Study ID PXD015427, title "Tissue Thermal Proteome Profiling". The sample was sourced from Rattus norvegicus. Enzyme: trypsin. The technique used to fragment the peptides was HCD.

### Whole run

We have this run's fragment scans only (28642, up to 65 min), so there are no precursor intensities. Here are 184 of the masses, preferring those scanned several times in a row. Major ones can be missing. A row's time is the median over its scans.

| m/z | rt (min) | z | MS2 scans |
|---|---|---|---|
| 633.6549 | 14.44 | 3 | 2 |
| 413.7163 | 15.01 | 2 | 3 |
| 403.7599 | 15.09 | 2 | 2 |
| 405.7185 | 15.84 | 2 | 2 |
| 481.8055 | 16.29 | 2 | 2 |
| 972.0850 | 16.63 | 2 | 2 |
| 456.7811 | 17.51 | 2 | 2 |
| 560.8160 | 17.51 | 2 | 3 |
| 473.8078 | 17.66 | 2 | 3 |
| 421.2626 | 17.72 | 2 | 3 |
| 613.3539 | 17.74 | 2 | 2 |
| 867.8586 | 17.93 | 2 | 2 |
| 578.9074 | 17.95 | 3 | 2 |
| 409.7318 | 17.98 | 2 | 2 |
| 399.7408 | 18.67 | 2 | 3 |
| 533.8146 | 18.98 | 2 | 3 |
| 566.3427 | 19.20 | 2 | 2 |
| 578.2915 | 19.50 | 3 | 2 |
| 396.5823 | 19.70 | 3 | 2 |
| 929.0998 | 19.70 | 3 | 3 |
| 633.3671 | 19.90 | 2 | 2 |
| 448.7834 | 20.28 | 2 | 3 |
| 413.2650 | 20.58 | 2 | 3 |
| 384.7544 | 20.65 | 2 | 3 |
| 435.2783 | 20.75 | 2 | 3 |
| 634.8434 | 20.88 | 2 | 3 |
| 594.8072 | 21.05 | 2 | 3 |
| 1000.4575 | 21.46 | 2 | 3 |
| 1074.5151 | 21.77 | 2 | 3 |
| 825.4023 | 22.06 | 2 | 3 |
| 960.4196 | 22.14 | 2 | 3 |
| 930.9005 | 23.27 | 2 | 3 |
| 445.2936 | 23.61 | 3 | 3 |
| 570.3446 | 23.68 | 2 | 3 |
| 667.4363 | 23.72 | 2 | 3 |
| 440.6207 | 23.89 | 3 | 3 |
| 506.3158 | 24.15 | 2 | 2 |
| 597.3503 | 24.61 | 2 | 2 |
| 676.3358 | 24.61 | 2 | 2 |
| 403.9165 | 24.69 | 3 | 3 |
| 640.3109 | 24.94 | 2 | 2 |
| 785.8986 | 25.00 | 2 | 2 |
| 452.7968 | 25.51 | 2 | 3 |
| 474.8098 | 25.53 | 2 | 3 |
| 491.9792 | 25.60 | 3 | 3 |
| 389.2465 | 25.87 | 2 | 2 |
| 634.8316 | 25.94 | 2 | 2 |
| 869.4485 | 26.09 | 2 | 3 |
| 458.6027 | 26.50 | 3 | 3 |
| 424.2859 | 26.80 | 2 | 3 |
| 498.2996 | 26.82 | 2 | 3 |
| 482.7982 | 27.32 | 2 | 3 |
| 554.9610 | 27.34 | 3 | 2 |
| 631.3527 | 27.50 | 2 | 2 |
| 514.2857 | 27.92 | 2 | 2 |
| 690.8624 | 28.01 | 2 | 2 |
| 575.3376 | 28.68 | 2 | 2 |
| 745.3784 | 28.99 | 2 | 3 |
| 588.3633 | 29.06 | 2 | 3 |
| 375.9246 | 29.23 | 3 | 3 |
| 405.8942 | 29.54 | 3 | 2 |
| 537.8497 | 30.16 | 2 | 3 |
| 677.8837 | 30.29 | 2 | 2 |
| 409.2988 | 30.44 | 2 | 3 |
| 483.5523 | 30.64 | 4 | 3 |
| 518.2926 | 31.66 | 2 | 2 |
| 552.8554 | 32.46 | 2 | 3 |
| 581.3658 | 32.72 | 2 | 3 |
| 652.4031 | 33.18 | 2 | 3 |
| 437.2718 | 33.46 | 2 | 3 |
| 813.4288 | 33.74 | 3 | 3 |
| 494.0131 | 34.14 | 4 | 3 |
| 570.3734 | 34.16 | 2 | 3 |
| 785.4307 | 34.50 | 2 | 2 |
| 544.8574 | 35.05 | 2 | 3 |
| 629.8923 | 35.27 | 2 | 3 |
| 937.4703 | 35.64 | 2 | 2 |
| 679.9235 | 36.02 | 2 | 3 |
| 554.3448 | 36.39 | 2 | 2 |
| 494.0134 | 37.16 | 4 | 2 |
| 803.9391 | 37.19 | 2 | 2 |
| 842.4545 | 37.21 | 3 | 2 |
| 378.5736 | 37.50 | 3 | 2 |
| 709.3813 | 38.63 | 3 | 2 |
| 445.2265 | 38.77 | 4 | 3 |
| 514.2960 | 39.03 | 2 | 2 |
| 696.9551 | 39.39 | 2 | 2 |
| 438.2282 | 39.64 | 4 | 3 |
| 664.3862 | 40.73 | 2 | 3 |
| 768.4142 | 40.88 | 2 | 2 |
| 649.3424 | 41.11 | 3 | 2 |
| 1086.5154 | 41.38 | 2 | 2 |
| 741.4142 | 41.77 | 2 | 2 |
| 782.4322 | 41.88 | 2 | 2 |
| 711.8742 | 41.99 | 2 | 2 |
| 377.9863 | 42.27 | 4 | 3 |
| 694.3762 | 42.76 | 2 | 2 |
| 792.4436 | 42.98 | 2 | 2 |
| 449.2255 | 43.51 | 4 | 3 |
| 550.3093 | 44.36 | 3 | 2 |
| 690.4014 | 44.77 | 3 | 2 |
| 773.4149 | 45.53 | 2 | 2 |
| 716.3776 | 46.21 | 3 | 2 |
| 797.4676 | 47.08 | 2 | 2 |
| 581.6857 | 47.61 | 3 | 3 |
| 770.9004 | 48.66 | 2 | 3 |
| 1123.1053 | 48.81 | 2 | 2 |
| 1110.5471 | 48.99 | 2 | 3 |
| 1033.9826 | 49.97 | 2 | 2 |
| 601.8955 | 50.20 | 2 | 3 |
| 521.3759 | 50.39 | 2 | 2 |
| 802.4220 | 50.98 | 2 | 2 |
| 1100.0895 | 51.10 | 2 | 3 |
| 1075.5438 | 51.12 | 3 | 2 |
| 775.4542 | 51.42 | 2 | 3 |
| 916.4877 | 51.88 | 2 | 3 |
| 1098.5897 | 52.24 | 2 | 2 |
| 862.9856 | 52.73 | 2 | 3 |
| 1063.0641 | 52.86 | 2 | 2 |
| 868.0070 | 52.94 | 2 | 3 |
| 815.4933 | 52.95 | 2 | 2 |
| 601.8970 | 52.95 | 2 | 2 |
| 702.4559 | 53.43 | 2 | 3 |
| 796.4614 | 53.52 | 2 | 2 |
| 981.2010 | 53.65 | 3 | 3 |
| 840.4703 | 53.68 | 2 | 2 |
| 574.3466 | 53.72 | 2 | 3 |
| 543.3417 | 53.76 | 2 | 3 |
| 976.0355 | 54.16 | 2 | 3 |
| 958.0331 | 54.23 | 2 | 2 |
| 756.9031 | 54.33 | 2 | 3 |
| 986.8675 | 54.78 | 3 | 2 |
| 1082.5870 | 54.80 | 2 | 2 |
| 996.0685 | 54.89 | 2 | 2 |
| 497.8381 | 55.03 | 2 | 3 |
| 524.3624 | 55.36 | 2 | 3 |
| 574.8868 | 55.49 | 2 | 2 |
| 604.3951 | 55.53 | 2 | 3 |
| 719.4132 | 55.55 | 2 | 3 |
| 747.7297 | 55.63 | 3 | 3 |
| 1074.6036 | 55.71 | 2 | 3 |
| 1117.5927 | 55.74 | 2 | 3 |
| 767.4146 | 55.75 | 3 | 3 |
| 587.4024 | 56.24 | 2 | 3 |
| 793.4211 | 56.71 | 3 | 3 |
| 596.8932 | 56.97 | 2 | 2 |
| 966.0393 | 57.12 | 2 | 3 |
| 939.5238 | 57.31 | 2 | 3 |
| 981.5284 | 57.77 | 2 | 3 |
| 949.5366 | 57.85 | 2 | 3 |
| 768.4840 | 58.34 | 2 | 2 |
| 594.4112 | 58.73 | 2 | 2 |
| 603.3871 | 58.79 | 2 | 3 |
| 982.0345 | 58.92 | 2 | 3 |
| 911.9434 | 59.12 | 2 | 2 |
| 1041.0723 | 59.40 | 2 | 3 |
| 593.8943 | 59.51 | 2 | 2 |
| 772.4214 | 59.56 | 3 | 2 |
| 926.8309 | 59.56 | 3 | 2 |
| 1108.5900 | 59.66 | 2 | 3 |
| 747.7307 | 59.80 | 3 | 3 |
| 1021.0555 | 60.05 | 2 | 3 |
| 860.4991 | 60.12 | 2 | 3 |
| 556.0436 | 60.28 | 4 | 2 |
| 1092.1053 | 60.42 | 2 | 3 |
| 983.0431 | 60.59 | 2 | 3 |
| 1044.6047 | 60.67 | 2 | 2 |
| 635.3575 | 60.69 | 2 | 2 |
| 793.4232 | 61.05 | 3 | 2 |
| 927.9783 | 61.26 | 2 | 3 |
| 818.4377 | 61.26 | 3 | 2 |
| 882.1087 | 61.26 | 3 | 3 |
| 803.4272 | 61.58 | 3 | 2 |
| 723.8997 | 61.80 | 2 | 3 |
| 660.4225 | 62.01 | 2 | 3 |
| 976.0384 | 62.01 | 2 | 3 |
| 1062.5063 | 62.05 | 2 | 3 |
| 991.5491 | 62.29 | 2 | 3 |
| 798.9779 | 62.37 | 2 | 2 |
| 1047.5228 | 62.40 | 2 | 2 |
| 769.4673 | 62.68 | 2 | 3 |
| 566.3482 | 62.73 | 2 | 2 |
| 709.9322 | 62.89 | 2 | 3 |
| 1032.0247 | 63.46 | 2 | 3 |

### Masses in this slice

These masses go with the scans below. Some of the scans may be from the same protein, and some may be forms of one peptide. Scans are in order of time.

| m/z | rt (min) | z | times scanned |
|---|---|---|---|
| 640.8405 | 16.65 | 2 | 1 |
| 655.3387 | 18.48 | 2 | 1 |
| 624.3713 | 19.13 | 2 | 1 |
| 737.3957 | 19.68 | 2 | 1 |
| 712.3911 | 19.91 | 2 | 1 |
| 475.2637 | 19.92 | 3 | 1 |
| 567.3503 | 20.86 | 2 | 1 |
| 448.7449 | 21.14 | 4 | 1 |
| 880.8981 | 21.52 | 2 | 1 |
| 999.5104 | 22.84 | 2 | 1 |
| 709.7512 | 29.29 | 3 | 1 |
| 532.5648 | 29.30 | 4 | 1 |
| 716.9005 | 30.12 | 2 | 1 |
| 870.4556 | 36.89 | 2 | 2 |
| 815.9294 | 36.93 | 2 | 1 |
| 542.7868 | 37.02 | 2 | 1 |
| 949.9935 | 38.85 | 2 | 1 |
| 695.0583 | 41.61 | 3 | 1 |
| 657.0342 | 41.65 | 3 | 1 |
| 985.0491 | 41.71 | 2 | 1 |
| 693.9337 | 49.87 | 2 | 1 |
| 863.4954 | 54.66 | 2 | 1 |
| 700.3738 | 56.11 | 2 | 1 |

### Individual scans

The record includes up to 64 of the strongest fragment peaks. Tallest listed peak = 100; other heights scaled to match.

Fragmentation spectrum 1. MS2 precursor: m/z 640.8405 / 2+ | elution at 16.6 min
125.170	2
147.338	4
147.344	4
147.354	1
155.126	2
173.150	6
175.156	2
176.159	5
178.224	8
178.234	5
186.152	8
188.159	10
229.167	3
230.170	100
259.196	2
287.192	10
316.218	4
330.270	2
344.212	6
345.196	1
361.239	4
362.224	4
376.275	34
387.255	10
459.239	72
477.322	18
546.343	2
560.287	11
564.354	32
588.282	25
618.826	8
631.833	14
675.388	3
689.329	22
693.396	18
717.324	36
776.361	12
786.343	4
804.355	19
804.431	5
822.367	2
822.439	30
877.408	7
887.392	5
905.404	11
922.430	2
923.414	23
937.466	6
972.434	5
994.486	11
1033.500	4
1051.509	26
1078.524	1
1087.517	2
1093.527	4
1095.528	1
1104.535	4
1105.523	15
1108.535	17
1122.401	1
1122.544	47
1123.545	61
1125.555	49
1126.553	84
Best candidate: [TMT6plex]-GGN[Deamidated]EESTK[TMT6plex]
Match probability: 99%
Protein: Superoxide dismutase [Cu-Zn] (Sod1, P07632)
Marked peaks:
125.170	2	?
147.338	4	?
147.344	4	?
147.354	1	?
155.126	2	?
173.150	6	?
175.156	2	?
176.159	5	?
178.224	8	?
178.234	5	?
186.152	8	?
188.159	10	?
229.167	3	?
230.170	100	whole tag
259.196	2	a1
287.192	10	b1
316.218	4	a2
330.270	2	?
344.212	6	b2
345.196	1	?
361.239	4	?
362.224	4	?
376.275	34	y1
387.255	10	?
459.239	72	b3
477.322	18	y2
546.343	2	y3-H2O
560.287	11	a4
564.354	32	y3
588.282	25	b4
618.826	8	?
631.833	14	prec-H2O 2+
675.388	3	y4-H2O
689.329	22	a5
693.396	18	y4
717.324	36	b5
776.361	12	a6
786.343	4	b6-H2O
804.355	19	b6
804.431	5	y5-H2O
822.367	2	?
822.439	30	y5
877.408	7	a7
887.392	5	b7-H2O
905.404	11	b7
922.430	2	?
923.414	23	?
937.466	6	y6
972.434	5	?
994.486	11	y7
1033.500	4	?
1051.509	26	?
1078.524	1	?
1087.517	2	?
1093.527	4	?
1095.528	1	?
1104.535	4	?
1105.523	15	?
1108.535	17	?
1122.401	1	?
1122.544	47	?
1123.545	61	?
1125.555	49	?
1126.553	84	?

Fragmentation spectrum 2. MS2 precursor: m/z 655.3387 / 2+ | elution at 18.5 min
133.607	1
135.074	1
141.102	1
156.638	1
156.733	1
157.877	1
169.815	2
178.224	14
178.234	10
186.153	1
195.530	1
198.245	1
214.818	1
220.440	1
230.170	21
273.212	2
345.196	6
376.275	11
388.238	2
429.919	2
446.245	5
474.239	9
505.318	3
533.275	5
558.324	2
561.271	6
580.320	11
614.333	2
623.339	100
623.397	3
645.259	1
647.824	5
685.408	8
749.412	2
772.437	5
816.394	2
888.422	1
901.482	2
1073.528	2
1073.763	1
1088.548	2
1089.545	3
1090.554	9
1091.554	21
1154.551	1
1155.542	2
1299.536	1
Best candidate: [TMT6plex]-DESPM[Oxidation]EK[TMT6plex]
Match probability: 98%
Protein: Glycerol-3-phosphate acyltransferase 3 (Gpat3, Q4V8J4)
Marked peaks:
133.607	1	?
135.074	1	?
141.102	1	?
156.638	1	?
156.733	1	?
157.877	1	?
169.815	2	?
178.224	14	?
178.234	10	?
186.153	1	?
195.530	1	?
198.245	1	?
214.818	1	?
220.440	1	?
230.170	21	whole tag
273.212	2	?
345.196	6	b1
376.275	11	y1
388.238	2	?
429.919	2	?
446.245	5	a2
474.239	9	b2
505.318	3	y2
533.275	5	a3
558.324	2	?
561.271	6	b3
580.320	11	?
614.333	2	?
623.339	100	prec-CH4SO 2+
623.397	3	?
645.259	1	?
647.824	5	?
685.408	8	y4-CH4SO
749.412	2	y4
772.437	5	y5-CH4SO
816.394	2	?
888.422	1	?
901.482	2	y6-CH4SO
1073.528	2	?
1073.763	1	?
1088.548	2	?
1089.545	3	?
1090.554	9	?
1091.554	21	?
1154.551	1	?
1155.542	2	?
1299.536	1	?

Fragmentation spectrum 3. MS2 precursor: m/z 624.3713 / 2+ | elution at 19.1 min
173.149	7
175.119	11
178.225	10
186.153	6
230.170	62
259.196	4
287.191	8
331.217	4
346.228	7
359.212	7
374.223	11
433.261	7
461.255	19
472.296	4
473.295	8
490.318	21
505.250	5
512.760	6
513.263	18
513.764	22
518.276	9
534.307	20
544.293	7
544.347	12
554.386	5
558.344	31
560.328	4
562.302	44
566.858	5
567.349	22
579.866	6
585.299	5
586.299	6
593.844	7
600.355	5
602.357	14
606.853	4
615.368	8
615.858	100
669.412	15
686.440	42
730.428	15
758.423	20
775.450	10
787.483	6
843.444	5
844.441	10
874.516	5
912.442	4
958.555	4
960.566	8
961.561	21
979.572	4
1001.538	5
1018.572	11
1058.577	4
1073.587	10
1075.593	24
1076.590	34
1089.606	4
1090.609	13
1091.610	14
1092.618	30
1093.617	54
Best candidate: [TMT6plex]-GSSTPVK[TMT6plex]N
Match probability: 99%
Protein: Dynactin subunit 6 (Dctn6, A0A8I5Y4I3)
Marked peaks:
173.149	7	?
175.119	11	?
178.225	10	?
186.153	6	?
230.170	62	whole tag
259.196	4	a1
287.191	8	b1
331.217	4	?
346.228	7	a2
359.212	7	?
374.223	11	b2
433.261	7	a3
461.255	19	b3
472.296	4	?
473.295	8	y2-NH3
490.318	21	y2
505.250	5	?
512.760	6	?
513.263	18	?
513.764	22	?
518.276	9	?
534.307	20	a4
544.293	7	b4-H2O
544.347	12	?
554.386	5	internal-PVK[TMT6plex]
558.344	31	b7 2+
560.328	4	?
562.302	44	b4
566.858	5	?
567.349	22	?
579.866	6	?
585.299	5	?
586.299	6	?
593.844	7	?
600.355	5	?
602.357	14	?
606.853	4	?
615.368	8	prec-H2O 2+
615.858	100	prec-NH3 2+
669.412	15	y4-NH3
686.440	42	y4
730.428	15	a6
758.423	20	b6
775.450	10	?
787.483	6	y5
843.444	5	?
844.441	10	?
874.516	5	y6
912.442	4	?
958.555	4	?
960.566	8	?
961.561	21	?
979.572	4	?
1001.538	5	?
1018.572	11	?
1058.577	4	?
1073.587	10	?
1075.593	24	?
1076.590	34	?
1089.606	4	?
1090.609	13	?
1091.610	14	?
1092.618	30	?
1093.617	54	?

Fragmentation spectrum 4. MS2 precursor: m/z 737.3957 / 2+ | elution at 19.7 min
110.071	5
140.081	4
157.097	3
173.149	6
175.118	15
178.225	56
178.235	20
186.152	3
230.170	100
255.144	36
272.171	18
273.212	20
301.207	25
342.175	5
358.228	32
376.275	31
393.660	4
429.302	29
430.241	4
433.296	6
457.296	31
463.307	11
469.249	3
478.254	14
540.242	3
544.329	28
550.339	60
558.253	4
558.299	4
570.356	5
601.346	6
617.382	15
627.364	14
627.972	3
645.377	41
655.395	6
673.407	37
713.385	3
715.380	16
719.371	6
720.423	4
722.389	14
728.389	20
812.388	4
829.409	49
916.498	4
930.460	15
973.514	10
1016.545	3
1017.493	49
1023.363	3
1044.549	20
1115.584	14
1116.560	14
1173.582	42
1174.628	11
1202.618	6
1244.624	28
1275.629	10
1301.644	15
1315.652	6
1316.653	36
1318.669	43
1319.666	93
Best candidate: [TMT6plex]-AGVSTPSSGAASPR
Match probability: 99%
Protein: SLAIN motif family, member 2 (Slain2, G3V6A2)
Marked peaks:
110.071	5	?
140.081	4	?
157.097	3	internal-GV
173.149	6	?
175.118	15	y1
178.225	56	?
178.235	20	?
186.152	3	?
230.170	100	whole tag
255.144	36	y2-NH3
272.171	18	y2
273.212	20	a1
301.207	25	b1
342.175	5	y3-NH3
358.228	32	b2
376.275	31	?
393.660	4	?
429.302	29	a3
430.241	4	y4
433.296	6	?
457.296	31	b3
463.307	11	?
469.249	3	?
478.254	14	?
540.242	3	?
544.329	28	b4
550.339	60	?
558.253	4	?
558.299	4	y6
570.356	5	?
601.346	6	?
617.382	15	a5
627.364	14	b5-H2O
627.972	3	?
645.377	41	b5
655.395	6	?
673.407	37	?
713.385	3	?
715.380	16	?
719.371	6	?
720.423	4	?
722.389	14	?
728.389	20	prec-H2O 2+
812.388	4	y9-NH3
829.409	49	y9
916.498	4	b8
930.460	15	y10
973.514	10	b9
1016.545	3	?
1017.493	49	y11
1023.363	3	?
1044.549	20	b10
1115.584	14	b11
1116.560	14	y12
1173.582	42	y13
1174.628	11	a12
1202.618	6	b12
1244.624	28	?
1275.629	10	?
1301.644	15	?
1315.652	6	?
1316.653	36	?
1318.669	43	?
1319.666	93	?

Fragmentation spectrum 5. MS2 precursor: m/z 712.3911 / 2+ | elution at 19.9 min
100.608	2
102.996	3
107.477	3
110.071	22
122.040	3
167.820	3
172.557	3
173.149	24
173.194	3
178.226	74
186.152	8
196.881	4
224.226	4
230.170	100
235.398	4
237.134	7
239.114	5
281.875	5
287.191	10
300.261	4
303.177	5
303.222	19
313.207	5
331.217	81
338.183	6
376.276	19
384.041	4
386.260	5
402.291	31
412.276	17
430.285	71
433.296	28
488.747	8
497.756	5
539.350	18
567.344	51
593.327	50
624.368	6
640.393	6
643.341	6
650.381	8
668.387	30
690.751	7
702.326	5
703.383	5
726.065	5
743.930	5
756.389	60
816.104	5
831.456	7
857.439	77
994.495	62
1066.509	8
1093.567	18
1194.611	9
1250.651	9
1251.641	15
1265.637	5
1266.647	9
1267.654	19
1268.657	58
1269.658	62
Best candidate: [TMT6plex]-TVHTYC[Carbamidomethyl]GK[TMT6plex]
Match probability: 99%
Protein: Glucoside xylosyltransferase 1 (Gxylt1, Q6GX83)
Marked peaks:
100.608	2	?
102.996	3	?
107.477	3	?
110.071	22	immonium H
122.040	3	?
167.820	3	?
172.557	3	?
173.149	24	?
173.194	3	?
178.226	74	?
186.152	8	?
196.881	4	?
224.226	4	?
230.170	100	whole tag
235.398	4	?
237.134	7	internal-VH
239.114	5	internal-HT
281.875	5	?
287.191	10	?
300.261	4	?
303.177	5	?
303.222	19	a1
313.207	5	?
331.217	81	b1
338.183	6	internal-VHT
376.276	19	y1
384.041	4	?
386.260	5	?
402.291	31	a2
412.276	17	b2-H2O
430.285	71	b2
433.296	28	y2
488.747	8	y6-H2O 2+
497.756	5	y6 2+
539.350	18	a3
567.344	51	b3
593.327	50	y3
624.368	6	?
640.393	6	a4
643.341	6	?
650.381	8	b4-H2O
668.387	30	b4
690.751	7	?
702.326	5	?
703.383	5	prec-H2O 2+
726.065	5	?
743.930	5	?
756.389	60	y4
816.104	5	?
831.456	7	b5
857.439	77	y5
994.495	62	y6
1066.509	8	?
1093.567	18	y7
1194.611	9	?
1250.651	9	?
1251.641	15	?
1265.637	5	?
1266.647	9	?
1267.654	19	?
1268.657	58	?
1269.658	62	?

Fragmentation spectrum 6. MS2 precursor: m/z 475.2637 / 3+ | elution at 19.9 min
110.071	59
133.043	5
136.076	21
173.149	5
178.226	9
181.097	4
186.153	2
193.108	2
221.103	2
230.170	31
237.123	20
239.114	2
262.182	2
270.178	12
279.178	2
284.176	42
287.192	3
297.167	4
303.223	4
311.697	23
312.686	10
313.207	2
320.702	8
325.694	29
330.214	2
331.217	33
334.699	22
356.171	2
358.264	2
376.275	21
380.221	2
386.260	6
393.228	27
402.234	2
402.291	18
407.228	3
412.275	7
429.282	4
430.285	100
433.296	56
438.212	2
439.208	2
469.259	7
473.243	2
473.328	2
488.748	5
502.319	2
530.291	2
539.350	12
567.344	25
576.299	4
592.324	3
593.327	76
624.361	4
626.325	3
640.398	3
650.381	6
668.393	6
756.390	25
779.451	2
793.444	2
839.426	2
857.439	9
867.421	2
Same neutral mass as scan 5, in a different charge state and at about the same time. Shared peaks include scan 5's b2, b3, b4, y1, y2, y3, y4 and y5.
Best candidate: [TMT6plex]-TVHTYC[Carbamidomethyl]GK[TMT6plex]
Match probability: 99%
Protein: Glucoside xylosyltransferase 1 (Gxylt1, Q6GX83)
Marked peaks:
110.071	59	immonium H
133.043	5	immonium C(cam)
136.076	21	immonium Y
173.149	5	?
178.226	9	?
181.097	4	?
186.153	2	?
193.108	2	?
221.103	2	internal-HT-H2O
230.170	31	whole tag
237.123	20	?
239.114	2	internal-HT
262.182	2	?
270.178	12	?
279.178	2	?
284.176	42	b3 2+
287.192	3	?
297.167	4	y3 2+
303.223	4	a1
311.697	23	?
312.686	10	?
313.207	2	?
320.702	8	?
325.694	29	b4-H2O 2+
330.214	2	?
331.217	33	b1
334.699	22	b4 2+
356.171	2	?
358.264	2	y1-H2O
376.275	21	y1
380.221	2	?
386.260	6	?
393.228	27	?
402.234	2	?
402.291	18	a2
407.228	3	b5-H2O 2+
412.275	7	b2-H2O
429.282	4	?
430.285	100	b2
433.296	56	y2
438.212	2	?
439.208	2	?
469.259	7	prec-H2O 3+
473.243	2	?
473.328	2	?
488.748	5	y6-H2O 2+
502.319	2	?
530.291	2	?
539.350	12	a3
567.344	25	b3
576.299	4	y3-NH3
592.324	3	?
593.327	76	y3
624.361	4	?
626.325	3	?
640.398	3	a4
650.381	6	b4-H2O
668.393	6	b4
756.390	25	y4
779.451	2	?
793.444	2	?
839.426	2	y5-H2O
857.439	9	y5
867.421	2	?

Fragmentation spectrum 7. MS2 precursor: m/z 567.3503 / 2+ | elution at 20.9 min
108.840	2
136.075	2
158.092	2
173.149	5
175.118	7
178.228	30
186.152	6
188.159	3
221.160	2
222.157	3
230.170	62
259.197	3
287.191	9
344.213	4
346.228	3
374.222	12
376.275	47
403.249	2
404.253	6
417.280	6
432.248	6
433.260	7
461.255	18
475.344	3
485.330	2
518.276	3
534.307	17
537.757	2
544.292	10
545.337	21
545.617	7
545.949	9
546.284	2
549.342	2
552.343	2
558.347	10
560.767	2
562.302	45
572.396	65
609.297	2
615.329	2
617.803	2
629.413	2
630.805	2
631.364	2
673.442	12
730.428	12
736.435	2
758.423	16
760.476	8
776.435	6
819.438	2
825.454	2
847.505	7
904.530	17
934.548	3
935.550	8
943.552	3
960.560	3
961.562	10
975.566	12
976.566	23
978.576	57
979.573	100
Relative to scan 3, this peptide measures about 114.04 Da lighter. The peaks in common include scan 3's b1, b2, b3, b4 and b6. Shifted by that mass: scan 3's y2 to 376.28 (y1 here), y4 to 572.40 (y3 here), y5 to 673.44 (y4 here), y6 to 760.48 (y5 here).
Best candidate: [TMT6plex]-GSSTPVK[TMT6plex]
Match probability: 99%
Protein: Dynactin subunit 6 (Dctn6, A0A8I5Y4I3)
Marked peaks:
108.840	2	?
136.075	2	?
158.092	2	?
173.149	5	?
175.118	7	?
178.228	30	?
186.152	6	?
188.159	3	?
221.160	2	?
222.157	3	?
230.170	62	whole tag
259.197	3	a1
287.191	9	b1
344.213	4	?
346.228	3	a2
374.222	12	b2
376.275	47	y1
403.249	2	?
404.253	6	?
417.280	6	?
432.248	6	?
433.260	7	a3
461.255	18	b3
475.344	3	y2
485.330	2	?
518.276	3	?
534.307	17	a4
537.757	2	?
544.292	10	b4-H2O
545.337	21	?
545.617	7	?
545.949	9	?
546.284	2	?
549.342	2	?
552.343	2	?
558.347	10	prec-H2O 2+
560.767	2	?
562.302	45	b4
572.396	65	y3
609.297	2	?
615.329	2	?
617.803	2	?
629.413	2	?
630.805	2	?
631.364	2	?
673.442	12	y4
730.428	12	a6
736.435	2	?
758.423	16	b6
760.476	8	y5
776.435	6	?
819.438	2	?
825.454	2	?
847.505	7	y6
904.530	17	?
934.548	3	?
935.550	8	?
943.552	3	?
960.560	3	?
961.562	10	?
975.566	12	?
976.566	23	?
978.576	57	?
979.573	100	?

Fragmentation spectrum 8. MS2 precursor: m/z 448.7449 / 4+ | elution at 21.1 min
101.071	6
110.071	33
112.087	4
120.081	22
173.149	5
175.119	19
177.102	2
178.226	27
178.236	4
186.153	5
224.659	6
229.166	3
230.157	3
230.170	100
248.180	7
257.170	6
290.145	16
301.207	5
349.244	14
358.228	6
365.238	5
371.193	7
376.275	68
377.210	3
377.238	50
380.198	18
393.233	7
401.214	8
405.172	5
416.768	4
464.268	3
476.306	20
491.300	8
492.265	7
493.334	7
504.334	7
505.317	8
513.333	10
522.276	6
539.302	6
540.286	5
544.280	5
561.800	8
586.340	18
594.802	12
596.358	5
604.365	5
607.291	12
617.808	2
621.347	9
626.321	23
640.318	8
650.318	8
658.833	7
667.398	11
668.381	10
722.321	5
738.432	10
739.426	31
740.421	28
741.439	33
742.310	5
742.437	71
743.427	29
Best candidate: [TMT6plex]-FVQTC[Carbamidomethyl]REEHK[TMT6plex]
Match probability: 99%
Protein: High mobility group protein B2 (Hmgb2, P52925) (or a close relative)
Marked peaks:
101.071	6	immonium Q
110.071	33	immonium H
112.087	4	immonium R-NH3
120.081	22	immonium F
173.149	5	?
175.119	19	?
177.102	2	?
178.226	27	?
178.236	4	?
186.153	5	?
224.659	6	?
229.166	3	?
230.157	3	?
230.170	100	whole tag
248.180	7	?
257.170	6	y2 2+
290.145	16	?
301.207	5	?
349.244	14	a1
358.228	6	?
365.238	5	?
371.193	7	?
376.275	68	y1
377.210	3	y4-H2O 2+
377.238	50	b1
380.198	18	?
393.233	7	?
401.214	8	?
405.172	5	?
416.768	4	?
464.268	3	y5 2+
476.306	20	b2
491.300	8	?
492.265	7	?
493.334	7	?
504.334	7	?
505.317	8	?
513.333	10	y2
522.276	6	?
539.302	6	?
540.286	5	?
544.280	5	y6 2+
561.800	8	?
586.340	18	?
594.802	12	y7 2+
596.358	5	?
604.365	5	b3
607.291	12	?
617.808	2	?
621.347	9	?
626.321	23	?
640.318	8	b8 2+
650.318	8	y8-NH3 2+
658.833	7	y8 2+
667.398	11	?
668.381	10	?
722.321	5	?
738.432	10	?
739.426	31	?
740.421	28	?
741.439	33	?
742.310	5	?
742.437	71	?
743.427	29	?

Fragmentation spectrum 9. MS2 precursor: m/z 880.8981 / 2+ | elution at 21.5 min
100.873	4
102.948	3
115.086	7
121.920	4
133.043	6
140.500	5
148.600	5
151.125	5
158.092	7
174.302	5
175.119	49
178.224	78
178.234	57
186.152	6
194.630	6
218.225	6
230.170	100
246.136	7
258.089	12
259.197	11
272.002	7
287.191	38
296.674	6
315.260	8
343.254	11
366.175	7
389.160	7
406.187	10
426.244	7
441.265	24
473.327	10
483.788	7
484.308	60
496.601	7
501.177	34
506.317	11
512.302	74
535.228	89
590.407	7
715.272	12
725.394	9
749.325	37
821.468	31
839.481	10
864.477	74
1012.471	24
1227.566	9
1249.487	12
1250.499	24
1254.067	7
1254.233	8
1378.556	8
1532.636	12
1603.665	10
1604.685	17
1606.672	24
Best candidate: [TMT6plex]-GPGAPC[Carbamidomethyl]QDVDEC[Carbamidomethyl]AR
Match probability: 99%
Protein: Latent-transforming growth factor beta-binding protein 4 (rCG_53736, A6J9C1)
Marked peaks:
100.873	4	?
102.948	3	?
115.086	7	?
121.920	4	?
133.043	6	immonium C(cam)
140.500	5	?
148.600	5	?
151.125	5	?
158.092	7	y1-NH3
174.302	5	?
175.119	49	y1
178.224	78	?
178.234	57	?
186.152	6	?
194.630	6	?
218.225	6	?
230.170	100	whole tag
246.136	7	?
258.089	12	?
259.197	11	a1
272.002	7	?
287.191	38	b1
296.674	6	?
315.260	8	?
343.254	11	?
366.175	7	?
389.160	7	y3-NH3
406.187	10	y3
426.244	7	?
441.265	24	b3
473.327	10	?
483.788	7	?
484.308	60	a4
496.601	7	?
501.177	34	internal-PC[Carbamidomethyl]QD
506.317	11	?
512.302	74	b4
535.228	89	y4
590.407	7	?
715.272	12	internal-PC[Carbamidomethyl]QDVD
725.394	9	?
749.325	37	y6
821.468	31	?
839.481	10	?
864.477	74	?
1012.471	24	b8
1227.566	9	?
1249.487	12	y10
1250.499	24	?
1254.067	7	?
1254.233	8	?
1378.556	8	?
1532.636	12	?
1603.665	10	?
1604.685	17	?
1606.672	24	?

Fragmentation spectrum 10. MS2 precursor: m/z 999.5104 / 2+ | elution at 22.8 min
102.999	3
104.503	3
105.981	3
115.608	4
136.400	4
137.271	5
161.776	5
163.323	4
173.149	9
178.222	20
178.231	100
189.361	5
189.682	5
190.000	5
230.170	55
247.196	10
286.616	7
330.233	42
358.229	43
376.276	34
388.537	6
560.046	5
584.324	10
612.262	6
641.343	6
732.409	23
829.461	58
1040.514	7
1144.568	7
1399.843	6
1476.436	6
Best candidate: [TMT6plex]-QPEGAAAGEEPPSGDK[TMT6plex]
Match probability: 99%
Protein: Synapse-associated protein 1 (Syap1, A6K2N4)
Marked peaks:
102.999	3	?
104.503	3	?
105.981	3	?
115.608	4	?
136.400	4	?
137.271	5	?
161.776	5	?
163.323	4	?
173.149	9	?
178.222	20	?
178.231	100	?
189.361	5	?
189.682	5	?
190.000	5	?
230.170	55	whole tag
247.196	10	?
286.616	7	?
330.233	42	a1
358.229	43	b1
376.276	34	y1
388.537	6	?
560.046	5	?
584.324	10	b3
612.262	6	?
641.343	6	b4
732.409	23	y5
829.461	58	y6
1040.514	7	b9
1144.568	7	y9
1399.843	6	?
1476.436	6	?

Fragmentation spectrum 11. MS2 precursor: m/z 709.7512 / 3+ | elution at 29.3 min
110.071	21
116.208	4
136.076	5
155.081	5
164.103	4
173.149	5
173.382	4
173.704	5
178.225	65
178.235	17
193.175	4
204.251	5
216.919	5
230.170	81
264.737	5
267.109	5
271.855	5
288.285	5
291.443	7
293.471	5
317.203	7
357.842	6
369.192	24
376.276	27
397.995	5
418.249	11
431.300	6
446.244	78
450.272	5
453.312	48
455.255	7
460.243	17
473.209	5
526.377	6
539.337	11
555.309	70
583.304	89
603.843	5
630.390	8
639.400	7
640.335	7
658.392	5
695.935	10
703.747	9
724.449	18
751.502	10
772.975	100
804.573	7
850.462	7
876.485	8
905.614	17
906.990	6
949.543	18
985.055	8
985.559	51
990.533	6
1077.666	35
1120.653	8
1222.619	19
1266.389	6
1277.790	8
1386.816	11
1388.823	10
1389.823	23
Best candidate: [TMT6plex]-SEHPGLSIGDTAK[TMT6plex]K[TMT6plex]
Match probability: 99%
Protein: High mobility group protein B2 (Hmgb2, P52925)
Marked peaks:
110.071	21	immonium H
116.208	4	?
136.076	5	?
155.081	5	internal-PG
164.103	4	?
173.149	5	?
173.382	4	?
173.704	5	?
178.225	65	?
178.235	17	?
193.175	4	?
204.251	5	?
216.919	5	?
230.170	81	whole tag
264.737	5	?
267.109	5	internal-EH
271.855	5	?
288.285	5	?
291.443	7	?
293.471	5	?
317.203	7	b1
357.842	6	?
369.192	24	b5 2+
376.276	27	y1
397.995	5	?
418.249	11	a2
431.300	6	?
446.244	78	b2
450.272	5	?
453.312	48	y4 2+
455.255	7	?
460.243	17	b7-H2O 2+
473.209	5	?
526.377	6	?
539.337	11	y6 2+
555.309	70	a3
583.304	89	b3
603.843	5	?
630.390	8	y8-H2O 2+
639.400	7	y8 2+
640.335	7	?
658.392	5	?
695.935	10	y9 2+
703.747	9	prec-H2O 3+
724.449	18	y10 2+
751.502	10	?
772.975	100	y11 2+
804.573	7	y3
850.462	7	b6
876.485	8	b13 2+
905.614	17	y4
906.990	6	?
949.543	18	?
985.055	8	?
985.559	51	?
990.533	6	?
1077.666	35	y6
1120.653	8	?
1222.619	19	b10
1266.389	6	?
1277.790	8	y8
1386.816	11	?
1388.823	10	?
1389.823	23	?

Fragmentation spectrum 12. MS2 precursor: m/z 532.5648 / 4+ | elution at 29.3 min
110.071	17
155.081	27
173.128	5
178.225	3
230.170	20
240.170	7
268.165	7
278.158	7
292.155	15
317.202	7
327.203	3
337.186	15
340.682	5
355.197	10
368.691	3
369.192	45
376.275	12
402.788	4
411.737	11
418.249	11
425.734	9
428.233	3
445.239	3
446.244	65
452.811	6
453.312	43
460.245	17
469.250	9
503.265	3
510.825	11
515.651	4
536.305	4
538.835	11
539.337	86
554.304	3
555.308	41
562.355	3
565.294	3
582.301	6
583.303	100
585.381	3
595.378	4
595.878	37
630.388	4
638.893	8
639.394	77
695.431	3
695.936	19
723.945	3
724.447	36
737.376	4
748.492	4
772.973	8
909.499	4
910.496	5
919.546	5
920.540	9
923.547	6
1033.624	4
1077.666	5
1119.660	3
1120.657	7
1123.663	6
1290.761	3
Same neutral mass as scan 11, at another charge and at about the same time. The peaks in common include that scan's y1, y4 2+, y6, y6 2+, y8 2+, y9 2+, y10 2+ and y11 2+.
Best candidate: [TMT6plex]-SEHPGLSIGDTAK[TMT6plex]K[TMT6plex]
Match probability: 99%
Protein: High mobility group protein B2 (Hmgb2, P52925)
Marked peaks:
110.071	17	immonium H
155.081	27	internal-PG
173.128	5	?
178.225	3	?
230.170	20	whole tag
240.170	7	?
268.165	7	internal-PGL
278.158	7	?
292.155	15	b3 2+
317.202	7	b1
327.203	3	?
337.186	15	?
340.682	5	b4 2+
355.197	10	internal-PGLS
368.691	3	?
369.192	45	b5 2+
376.275	12	y1
402.788	4	y3 2+
411.737	11	?
418.249	11	a2
425.734	9	b6 2+
428.233	3	b2-H2O
445.239	3	?
446.244	65	b2
452.811	6	?
453.312	43	y4 2+
460.245	17	b7-H2O 2+
469.250	9	b7 2+
503.265	3	?
510.825	11	y5 2+
515.651	4	y11 3+
536.305	4	?
538.835	11	?
539.337	86	y6 2+
554.304	3	b9 2+
555.308	41	a3
562.355	3	?
565.294	3	b3-H2O
582.301	6	?
583.303	100	b3
585.381	3	?
595.378	4	?
595.878	37	y7 2+
630.388	4	y8-H2O 2+
638.893	8	?
639.394	77	y8 2+
695.431	3	?
695.936	19	y9 2+
723.945	3	?
724.447	36	y10 2+
737.376	4	b5
748.492	4	?
772.973	8	y11 2+
909.499	4	?
910.496	5	?
919.546	5	?
920.540	9	?
923.547	6	?
1033.624	4	?
1077.666	5	y6
1119.660	3	?
1120.657	7	?
1123.663	6	?
1290.761	3	?

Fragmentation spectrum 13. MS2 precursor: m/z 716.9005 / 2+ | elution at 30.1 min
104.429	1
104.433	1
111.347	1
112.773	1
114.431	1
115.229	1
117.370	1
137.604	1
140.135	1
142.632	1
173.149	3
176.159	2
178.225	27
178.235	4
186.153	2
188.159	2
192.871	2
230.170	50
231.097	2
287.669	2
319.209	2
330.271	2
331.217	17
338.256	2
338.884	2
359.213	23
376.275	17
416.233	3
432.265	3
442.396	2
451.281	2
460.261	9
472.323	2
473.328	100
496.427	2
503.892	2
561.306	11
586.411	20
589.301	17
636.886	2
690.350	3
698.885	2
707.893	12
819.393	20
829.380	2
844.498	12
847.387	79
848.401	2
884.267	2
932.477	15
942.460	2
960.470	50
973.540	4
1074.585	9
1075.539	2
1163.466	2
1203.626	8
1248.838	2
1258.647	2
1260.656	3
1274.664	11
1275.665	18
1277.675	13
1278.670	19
Best candidate: [TMT6plex]-ETEEELPK[TMT6plex]
Match probability: 99%
Protein: V-set and immunoglobulin domain containing 10 (Vsig10, A0A0G2K994)
Marked peaks:
104.429	1	?
104.433	1	?
111.347	1	?
112.773	1	?
114.431	1	?
115.229	1	?
117.370	1	?
137.604	1	?
140.135	1	?
142.632	1	?
173.149	3	?
176.159	2	?
178.225	27	?
178.235	4	?
186.153	2	?
188.159	2	?
192.871	2	?
230.170	50	whole tag
231.097	2	internal-TE
287.669	2	?
319.209	2	?
330.271	2	?
331.217	17	a1
338.256	2	?
338.884	2	?
359.213	23	b1
376.275	17	y1
416.233	3	?
432.265	3	a2
442.396	2	?
451.281	2	?
460.261	9	b2
472.323	2	?
473.328	100	y2
496.427	2	?
503.892	2	?
561.306	11	a3
586.411	20	y3
589.301	17	b3
636.886	2	?
690.350	3	?
698.885	2	?
707.893	12	prec-H2O 2+
819.393	20	a5
829.380	2	b5-H2O
844.498	12	y5
847.387	79	b5
848.401	2	?
884.267	2	?
932.477	15	a6
942.460	2	b6-H2O
960.470	50	b6
973.540	4	y6
1074.585	9	y7
1075.539	2	?
1163.466	2	?
1203.626	8	?
1248.838	2	?
1258.647	2	?
1260.656	3	?
1274.664	11	?
1275.665	18	?
1277.675	13	?
1278.670	19	?

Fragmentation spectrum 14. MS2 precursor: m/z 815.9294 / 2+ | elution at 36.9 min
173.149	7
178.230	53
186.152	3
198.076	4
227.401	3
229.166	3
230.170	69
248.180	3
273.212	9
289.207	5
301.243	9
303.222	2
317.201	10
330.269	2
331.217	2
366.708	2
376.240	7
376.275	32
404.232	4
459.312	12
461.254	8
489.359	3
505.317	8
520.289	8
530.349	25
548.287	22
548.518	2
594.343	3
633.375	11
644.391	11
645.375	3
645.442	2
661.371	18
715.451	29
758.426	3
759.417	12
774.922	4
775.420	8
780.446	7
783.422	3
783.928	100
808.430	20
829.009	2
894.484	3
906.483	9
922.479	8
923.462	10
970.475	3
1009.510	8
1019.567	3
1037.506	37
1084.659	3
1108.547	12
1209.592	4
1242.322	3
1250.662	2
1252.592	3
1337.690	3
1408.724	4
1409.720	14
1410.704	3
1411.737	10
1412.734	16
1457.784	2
Best candidate: [TMT6plex]-SSGSLFNN[Deamidated]AM[Oxidation]K[TMT6plex]
Match probability: 90%
Other candidates: [TMT6plex]-SSGSLFN[Deamidated]NAM[Oxidation]K[TMT6plex] (10%)
Protein: Murinoglobulin-1 (Mug1, Q03626) (or a close relative)
Marked peaks for the first candidate:
173.149	7	?
178.230	53	?
186.152	3	?
198.076	4	?
227.401	3	?
229.166	3	?
230.170	69	whole tag
248.180	3	?
273.212	9	?
289.207	5	a1
301.243	9	?
303.222	2	?
317.201	10	b1
330.269	2	?
331.217	2	?
366.708	2	?
376.240	7	a2
376.275	32	y1
404.232	4	b2
459.312	12	y2-CH4SO
461.254	8	b3
489.359	3	?
505.317	8	?
520.289	8	a4
530.349	25	y3-CH4SO
548.287	22	b4
548.518	2	?
594.343	3	y3
633.375	11	a5
644.391	11	?
645.375	3	y4-CH4SO
645.442	2	?
661.371	18	b5
715.451	29	?
758.426	3	?
759.417	12	y5-CH4SO
774.922	4	?
775.420	8	?
780.446	7	a6
783.422	3	?
783.928	100	prec-CH4SO 2+
808.430	20	b6
829.009	2	?
894.484	3	a7
906.483	9	y6-CH4SO
922.479	8	b7
923.462	10	?
970.475	3	y6
1009.510	8	a8
1019.567	3	y7-CH4SO
1037.506	37	b8
1084.659	3	?
1108.547	12	b9
1209.592	4	?
1242.322	3	?
1250.662	2	?
1252.592	3	?
1337.690	3	?
1408.724	4	?
1409.720	14	?
1410.704	3	?
1411.737	10	?
1412.734	16	?
1457.784	2	?

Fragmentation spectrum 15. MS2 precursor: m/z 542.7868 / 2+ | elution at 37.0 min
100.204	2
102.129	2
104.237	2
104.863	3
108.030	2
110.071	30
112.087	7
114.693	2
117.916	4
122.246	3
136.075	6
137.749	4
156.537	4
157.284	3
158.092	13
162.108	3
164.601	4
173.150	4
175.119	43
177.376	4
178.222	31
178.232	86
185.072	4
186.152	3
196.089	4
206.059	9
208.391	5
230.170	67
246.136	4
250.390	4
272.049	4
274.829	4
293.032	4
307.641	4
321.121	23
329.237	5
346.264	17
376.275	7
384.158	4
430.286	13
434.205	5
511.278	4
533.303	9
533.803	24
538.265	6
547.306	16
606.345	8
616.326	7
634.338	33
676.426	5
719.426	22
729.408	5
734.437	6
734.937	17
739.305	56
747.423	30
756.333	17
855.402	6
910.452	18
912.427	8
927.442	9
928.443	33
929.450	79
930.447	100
Best candidate: no reliable match

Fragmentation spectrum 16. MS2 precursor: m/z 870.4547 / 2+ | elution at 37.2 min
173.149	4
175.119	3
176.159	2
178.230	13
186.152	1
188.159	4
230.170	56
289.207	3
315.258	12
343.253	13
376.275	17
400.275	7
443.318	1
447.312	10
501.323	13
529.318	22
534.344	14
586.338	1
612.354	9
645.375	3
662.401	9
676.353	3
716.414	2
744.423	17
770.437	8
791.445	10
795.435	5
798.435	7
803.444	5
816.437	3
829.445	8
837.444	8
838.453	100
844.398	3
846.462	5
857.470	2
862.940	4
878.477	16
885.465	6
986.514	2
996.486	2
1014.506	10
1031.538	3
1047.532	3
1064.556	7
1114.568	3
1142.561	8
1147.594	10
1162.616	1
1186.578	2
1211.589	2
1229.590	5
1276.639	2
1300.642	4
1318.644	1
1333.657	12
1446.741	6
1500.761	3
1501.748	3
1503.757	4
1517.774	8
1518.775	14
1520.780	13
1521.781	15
Best candidate: [TMT6plex]-LGEM[Oxidation]WSEQSAK[TMT6plex]
Match probability: 99%
Protein: High mobility group protein B2 (Hmgb2, P52925)
Marked peaks:
173.149	4	?
175.119	3	?
176.159	2	?
178.230	13	?
186.152	1	?
188.159	4	?
230.170	56	whole tag
289.207	3	?
315.258	12	a1
343.253	13	b1
376.275	17	y1
400.275	7	b2
443.318	1	?
447.312	10	y2
501.323	13	a3
529.318	22	b3
534.344	14	y3
586.338	1	?
612.354	9	b4-CH4SO
645.375	3	y4-NH3
662.401	9	y4
676.353	3	b4
716.414	2	?
744.423	17	?
770.437	8	?
791.445	10	y5
795.435	5	?
798.435	7	b5-CH4SO
803.444	5	?
816.437	3	?
829.445	8	?
837.444	8	?
838.453	100	prec-CH4SO 2+
844.398	3	?
846.462	5	?
857.470	2	?
862.940	4	?
878.477	16	y6
885.465	6	b6-CH4SO
986.514	2	?
996.486	2	?
1014.506	10	b7-CH4SO
1031.538	3	?
1047.532	3	y7-NH3
1064.556	7	y7
1114.568	3	?
1142.561	8	b8-CH4SO
1147.594	10	y8-CH4SO
1162.616	1	?
1186.578	2	?
1211.589	2	y8
1229.590	5	b9-CH4SO
1276.639	2	y9-CH4SO
1300.642	4	b10-CH4SO
1318.644	1	?
1333.657	12	y10-CH4SO
1446.741	6	?
1500.761	3	?
1501.748	3	?
1503.757	4	?
1517.774	8	?
1518.775	14	?
1520.780	13	?
1521.781	15	?

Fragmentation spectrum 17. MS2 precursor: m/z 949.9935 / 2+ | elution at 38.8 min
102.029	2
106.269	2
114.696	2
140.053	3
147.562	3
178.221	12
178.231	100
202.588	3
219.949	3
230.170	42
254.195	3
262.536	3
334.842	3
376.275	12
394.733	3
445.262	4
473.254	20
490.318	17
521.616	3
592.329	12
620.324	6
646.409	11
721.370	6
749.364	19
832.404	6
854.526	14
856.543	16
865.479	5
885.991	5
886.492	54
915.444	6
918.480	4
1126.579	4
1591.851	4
Best candidate: [TMT6plex]-GGEFEM[Oxidation]M[Oxidation]PLGVNK[TMT6plex]
Match probability: 99%
Protein: Murinoglobulin-1 (Mug1, Q03626)
Marked peaks:
102.029	2	?
106.269	2	?
114.696	2	?
140.053	3	?
147.562	3	?
178.221	12	?
178.231	100	?
202.588	3	?
219.949	3	?
230.170	42	whole tag
254.195	3	?
262.536	3	?
334.842	3	?
376.275	12	y1
394.733	3	?
445.262	4	a3
473.254	20	b3
490.318	17	y2
521.616	3	?
592.329	12	a4
620.324	6	b4
646.409	11	y4
721.370	6	a5
749.364	19	b5
832.404	6	b6-CH4SO
854.526	14	?
856.543	16	y6
865.479	5	?
885.991	5	?
886.492	54	?
915.444	6	?
918.480	4	?
1126.579	4	?
1591.851	4	?

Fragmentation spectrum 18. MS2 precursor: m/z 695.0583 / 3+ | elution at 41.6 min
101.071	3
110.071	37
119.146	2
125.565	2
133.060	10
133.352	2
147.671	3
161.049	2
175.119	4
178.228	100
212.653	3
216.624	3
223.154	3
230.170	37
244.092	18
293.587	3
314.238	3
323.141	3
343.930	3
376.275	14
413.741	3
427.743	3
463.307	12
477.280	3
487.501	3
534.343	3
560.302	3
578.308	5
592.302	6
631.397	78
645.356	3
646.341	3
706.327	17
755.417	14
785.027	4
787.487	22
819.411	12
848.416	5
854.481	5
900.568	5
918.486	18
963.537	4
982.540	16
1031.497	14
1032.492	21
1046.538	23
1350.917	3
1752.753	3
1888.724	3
Best candidate: [TMT6plex]-AEM[Oxidation]ELVQHIGVPASK[TMT6plex]
Match probability: 99%
Protein: Antizyme inhibitor 2 (Azin2, D4A693)
Marked peaks:
101.071	3	immonium Q
110.071	37	immonium H
119.146	2	?
125.565	2	?
133.060	10	?
133.352	2	?
147.671	3	?
161.049	2	?
175.119	4	?
178.228	100	?
212.653	3	?
216.624	3	?
223.154	3	y2-H2O 2+
230.170	37	whole tag
244.092	18	?
293.587	3	?
314.238	3	?
323.141	3	?
343.930	3	?
376.275	14	y1
413.741	3	?
427.743	3	?
463.307	12	y2
477.280	3	?
487.501	3	?
534.343	3	y3
560.302	3	?
578.308	5	?
592.302	6	b8 2+
631.397	78	y4
645.356	3	?
646.341	3	?
706.327	17	b4
755.417	14	b5-CH4SO
785.027	4	?
787.487	22	y6
819.411	12	b5
848.416	5	?
854.481	5	b6-CH4SO
900.568	5	y7
918.486	18	b6
963.537	4	?
982.540	16	b7-CH4SO
1031.497	14	?
1032.492	21	?
1046.538	23	b7
1350.917	3	?
1752.753	3	?
1888.724	3	?

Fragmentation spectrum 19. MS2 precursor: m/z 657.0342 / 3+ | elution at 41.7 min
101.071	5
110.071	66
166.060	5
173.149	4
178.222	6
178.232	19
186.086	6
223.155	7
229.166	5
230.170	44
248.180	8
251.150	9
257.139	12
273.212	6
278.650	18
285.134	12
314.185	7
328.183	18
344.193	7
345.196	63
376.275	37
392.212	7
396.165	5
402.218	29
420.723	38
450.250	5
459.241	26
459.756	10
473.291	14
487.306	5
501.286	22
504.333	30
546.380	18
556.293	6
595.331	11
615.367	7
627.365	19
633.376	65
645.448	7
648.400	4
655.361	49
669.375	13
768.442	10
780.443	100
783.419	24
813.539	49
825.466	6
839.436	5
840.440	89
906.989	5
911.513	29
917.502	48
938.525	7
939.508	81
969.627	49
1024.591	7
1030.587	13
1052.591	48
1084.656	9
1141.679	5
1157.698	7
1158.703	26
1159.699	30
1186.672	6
Best candidate: [TMT6plex]-GDGPVQGVIHFEQK[TMT6plex]
Match probability: 99%
Protein: Superoxide dismutase [Cu-Zn] (Sod1, P07632)
Marked peaks:
101.071	5	immonium Q
110.071	66	immonium H
166.060	5	?
173.149	4	?
178.222	6	?
178.232	19	?
186.086	6	internal-QG
223.155	7	internal-IH-CO
229.166	5	?
230.170	44	whole tag
248.180	8	?
251.150	9	internal-IH
257.139	12	internal-HF-CO
273.212	6	?
278.650	18	?
285.134	12	internal-HF
314.185	7	?
328.183	18	?
344.193	7	?
345.196	63	?
376.275	37	y1
392.212	7	?
396.165	5	?
402.218	29	b2
420.723	38	?
450.250	5	y5-H2O 2+
459.241	26	b3
459.756	10	?
473.291	14	?
487.306	5	y2-NH3
501.286	22	?
504.333	30	y2
546.380	18	?
556.293	6	b4
595.331	11	b10 2+
615.367	7	y3-H2O
627.365	19	a5
633.376	65	y3
645.448	7	?
648.400	4	?
655.361	49	b5
669.375	13	?
768.442	10	?
780.443	100	y4
783.419	24	b6
813.539	49	?
825.466	6	?
839.436	5	?
840.440	89	b7
906.989	5	?
911.513	29	a8
917.502	48	y5
938.525	7	?
939.508	81	b8
969.627	49	?
1024.591	7	a9
1030.587	13	y6
1052.591	48	b9
1084.656	9	?
1141.679	5	?
1157.698	7	?
1158.703	26	?
1159.699	30	?
1186.672	6	y8

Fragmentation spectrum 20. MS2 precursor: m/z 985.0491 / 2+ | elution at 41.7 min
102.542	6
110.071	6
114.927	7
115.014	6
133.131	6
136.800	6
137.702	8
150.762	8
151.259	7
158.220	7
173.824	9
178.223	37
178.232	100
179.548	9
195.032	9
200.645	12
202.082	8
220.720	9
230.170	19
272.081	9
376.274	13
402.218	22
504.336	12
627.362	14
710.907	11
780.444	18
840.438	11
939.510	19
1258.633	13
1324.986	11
Same neutral mass as scan 19, at another charge and at about the same time. The peaks in common include that scan's b2, b7, b8, y1, y2 and y4.
Best candidate: [TMT6plex]-GDGPVQGVIHFEQK[TMT6plex]
Match probability: 90%
Protein: Superoxide dismutase [Cu-Zn] (Sod1, P07632)
Marked peaks:
102.542	6	?
110.071	6	immonium H
114.927	7	?
115.014	6	?
133.131	6	?
136.800	6	?
137.702	8	?
150.762	8	?
151.259	7	?
158.220	7	?
173.824	9	?
178.223	37	?
178.232	100	?
179.548	9	?
195.032	9	?
200.645	12	?
202.082	8	?
220.720	9	?
230.170	19	whole tag
272.081	9	?
376.274	13	y1
402.218	22	b2
504.336	12	y2
627.362	14	?
710.907	11	?
780.444	18	y4
840.438	11	b7
939.510	19	b8
1258.633	13	?
1324.986	11	?

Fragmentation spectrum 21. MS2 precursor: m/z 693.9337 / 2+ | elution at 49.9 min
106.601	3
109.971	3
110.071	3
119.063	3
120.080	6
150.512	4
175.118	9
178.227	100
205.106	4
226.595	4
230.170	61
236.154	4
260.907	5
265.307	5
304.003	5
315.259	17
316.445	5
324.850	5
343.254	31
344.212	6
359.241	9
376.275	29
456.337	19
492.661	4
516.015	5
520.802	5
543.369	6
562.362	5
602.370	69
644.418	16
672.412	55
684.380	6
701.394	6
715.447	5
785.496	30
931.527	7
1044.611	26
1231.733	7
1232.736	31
Best candidate: [TMT6plex]-LLSEIPEK[TMT6plex]
Match probability: 90%
Protein: Spectrin repeat containing, nuclear envelope family member 3 (Syne3, A0ABK0KWW8)
Marked peaks:
106.601	3	?
109.971	3	?
110.071	3	?
119.063	3	?
120.080	6	?
150.512	4	?
175.118	9	?
178.227	100	?
205.106	4	?
226.595	4	?
230.170	61	whole tag
236.154	4	?
260.907	5	?
265.307	5	?
304.003	5	?
315.259	17	a1
316.445	5	?
324.850	5	?
343.254	31	b1
344.212	6	?
359.241	9	?
376.275	29	y1
456.337	19	b2
492.661	4	?
516.015	5	?
520.802	5	?
543.369	6	b3
562.362	5	?
602.370	69	y3
644.418	16	a4
672.412	55	b4
684.380	6	?
701.394	6	?
715.447	5	y4
785.496	30	b5
931.527	7	y6
1044.611	26	y7
1231.733	7	?
1232.736	31	?

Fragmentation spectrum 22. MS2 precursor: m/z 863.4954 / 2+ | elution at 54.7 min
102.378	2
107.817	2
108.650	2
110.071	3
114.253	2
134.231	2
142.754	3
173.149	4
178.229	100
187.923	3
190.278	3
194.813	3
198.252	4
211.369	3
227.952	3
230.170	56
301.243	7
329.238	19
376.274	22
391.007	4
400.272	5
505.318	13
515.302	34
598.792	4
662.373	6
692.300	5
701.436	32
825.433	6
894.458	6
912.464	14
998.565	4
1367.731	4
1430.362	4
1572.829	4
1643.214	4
Best candidate: [TMT6plex]-VADFYSLPVEK[TMT6plex]
Match probability: 99%
Protein: Ubiquitin carboxyl-terminal hydrolase 40 (Usp40, D3ZL95)
Marked peaks:
102.378	2	?
107.817	2	?
108.650	2	?
110.071	3	?
114.253	2	?
134.231	2	?
142.754	3	?
173.149	4	?
178.229	100	?
187.923	3	?
190.278	3	?
194.813	3	?
198.252	4	?
211.369	3	?
227.952	3	?
230.170	56	whole tag
301.243	7	a1
329.238	19	b1
376.274	22	y1
391.007	4	?
400.272	5	b2
505.318	13	y2
515.302	34	b3
598.792	4	?
662.373	6	b4
692.300	5	?
701.436	32	y4
825.433	6	b5
894.458	6	b6-H2O
912.464	14	b6
998.565	4	?
1367.731	4	?
1430.362	4	?
1572.829	4	?
1643.214	4	?

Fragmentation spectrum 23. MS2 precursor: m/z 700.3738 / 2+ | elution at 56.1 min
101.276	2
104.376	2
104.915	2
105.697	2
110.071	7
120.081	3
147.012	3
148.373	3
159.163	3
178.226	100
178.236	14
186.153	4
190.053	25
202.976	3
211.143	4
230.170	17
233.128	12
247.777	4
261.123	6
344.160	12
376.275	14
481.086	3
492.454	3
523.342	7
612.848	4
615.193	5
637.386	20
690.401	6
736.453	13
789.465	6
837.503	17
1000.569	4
Best candidate: [Acetyl]-M[Oxidation]LPYTVNFK[TMT6plex]
Match probability: 90%
Protein: WD repeat domain 11 (Wdr11, A0A8I6ACB1)
Marked peaks:
101.276	2	?
104.376	2	?
104.915	2	?
105.697	2	?
110.071	7	?
120.081	3	immonium F
147.012	3	?
148.373	3	?
159.163	3	?
178.226	100	?
178.236	14	?
186.153	4	?
190.053	25	b1
202.976	3	?
211.143	4	?
230.170	17	whole tag
233.128	12	?
247.777	4	?
261.123	6	?
344.160	12	?
376.275	14	y1
481.086	3	?
492.454	3	?
523.342	7	y2
612.848	4	?
615.193	5	?
637.386	20	y3
690.401	6	?
736.453	13	y4
789.465	6	?
837.503	17	y5
1000.569	4	y6

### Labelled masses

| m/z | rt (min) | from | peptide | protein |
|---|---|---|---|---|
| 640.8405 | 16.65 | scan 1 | [TMT6plex]-GGN[Deamidated]EESTK[TMT6plex] | Sod1 |
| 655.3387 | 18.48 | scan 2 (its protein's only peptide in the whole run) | [TMT6plex]-DESPM[Oxidation]EK[TMT6plex] | Gpat3 (rests on one peptide) |
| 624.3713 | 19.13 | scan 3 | [TMT6plex]-GSSTPVK[TMT6plex]N | Dctn6 |
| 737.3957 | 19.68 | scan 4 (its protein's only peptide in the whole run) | [TMT6plex]-AGVSTPSSGAASPR | Slain2 (rests on one peptide) |
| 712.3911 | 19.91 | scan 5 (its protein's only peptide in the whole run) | [TMT6plex]-TVHTYC[Carbamidomethyl]GK[TMT6plex] | Gxylt1 (rests on one peptide) |
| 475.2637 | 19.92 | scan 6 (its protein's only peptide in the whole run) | [TMT6plex]-TVHTYC[Carbamidomethyl]GK[TMT6plex] | Gxylt1 (rests on one peptide) |
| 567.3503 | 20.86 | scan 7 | [TMT6plex]-GSSTPVK[TMT6plex] | Dctn6 |
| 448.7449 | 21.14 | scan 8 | [TMT6plex]-FVQTC[Carbamidomethyl]REEHK[TMT6plex] | Hmgb2 (or a close relative) |
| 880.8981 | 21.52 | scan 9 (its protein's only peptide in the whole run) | [TMT6plex]-GPGAPC[Carbamidomethyl]QDVDEC[Carbamidomethyl]AR | Latent-transforming growth factor beta-binding protein 4 (A6J9C1) (rests on one peptide) |
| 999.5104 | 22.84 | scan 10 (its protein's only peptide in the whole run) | [TMT6plex]-QPEGAAAGEEPPSGDK[TMT6plex] | Syap1 (rests on one peptide) |
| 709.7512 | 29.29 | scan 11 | [TMT6plex]-SEHPGLSIGDTAK[TMT6plex]K[TMT6plex] | Hmgb2 |
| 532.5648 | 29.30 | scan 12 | [TMT6plex]-SEHPGLSIGDTAK[TMT6plex]K[TMT6plex] | Hmgb2 |
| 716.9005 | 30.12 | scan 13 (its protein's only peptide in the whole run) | [TMT6plex]-ETEEELPK[TMT6plex] | Vsig10 (rests on one peptide) |
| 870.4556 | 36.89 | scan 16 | [TMT6plex]-LGEM[Oxidation]WSEQSAK[TMT6plex] | Hmgb2 |
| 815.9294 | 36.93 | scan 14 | [TMT6plex]-SSGSLFNN[Deamidated]AM[Oxidation]K[TMT6plex] (site uncertain) | Mug1 (or a close relative) |
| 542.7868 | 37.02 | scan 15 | no label | - |
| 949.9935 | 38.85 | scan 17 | [TMT6plex]-GGEFEM[Oxidation]M[Oxidation]PLGVNK[TMT6plex] | Mug1 |
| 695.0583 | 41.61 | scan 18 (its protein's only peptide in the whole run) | [TMT6plex]-AEM[Oxidation]ELVQHIGVPASK[TMT6plex] | Azin2 (rests on one peptide) |
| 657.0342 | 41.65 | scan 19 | [TMT6plex]-GDGPVQGVIHFEQK[TMT6plex] | Sod1 |
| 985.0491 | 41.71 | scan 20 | [TMT6plex]-GDGPVQGVIHFEQK[TMT6plex] | Sod1 |
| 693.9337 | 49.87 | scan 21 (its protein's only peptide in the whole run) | [TMT6plex]-LLSEIPEK[TMT6plex] | Syne3 (rests on one peptide) |
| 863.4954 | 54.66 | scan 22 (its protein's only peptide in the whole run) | [TMT6plex]-VADFYSLPVEK[TMT6plex] | Usp40 (rests on one peptide) |
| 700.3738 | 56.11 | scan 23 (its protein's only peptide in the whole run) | [Acetyl]-M[Oxidation]LPYTVNFK[TMT6plex] | Wdr11 (rests on one peptide) |

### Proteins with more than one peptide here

- Scans 1, 19 and 20: 2 peptides of Superoxide dismutase [Cu-Zn] (Sod1, P07632). These scans cover residues 11-24 and 130-137 of its 154 residues.
- Scans 3 and 7: 2 peptides of Dynactin subunit 6 (Dctn6, A0A8I5Y4I3). These scans cover residues 300-307 of its 307 residues.
- Scans 8, 11, 12 and 16: 3 peptides of High mobility group protein B2 (Hmgb2, P52925). These scans cover residues 19-28 and 115-139 of its 210 residues. 1 of the peptides could also come from a close relative.
- Scans 14 and 17: 2 peptides of Murinoglobulin-1 (Mug1, Q03626). These scans cover residues 710-722 and 1095-1105 of its 1487 residues. 1 of the peptides could also come from a close relative.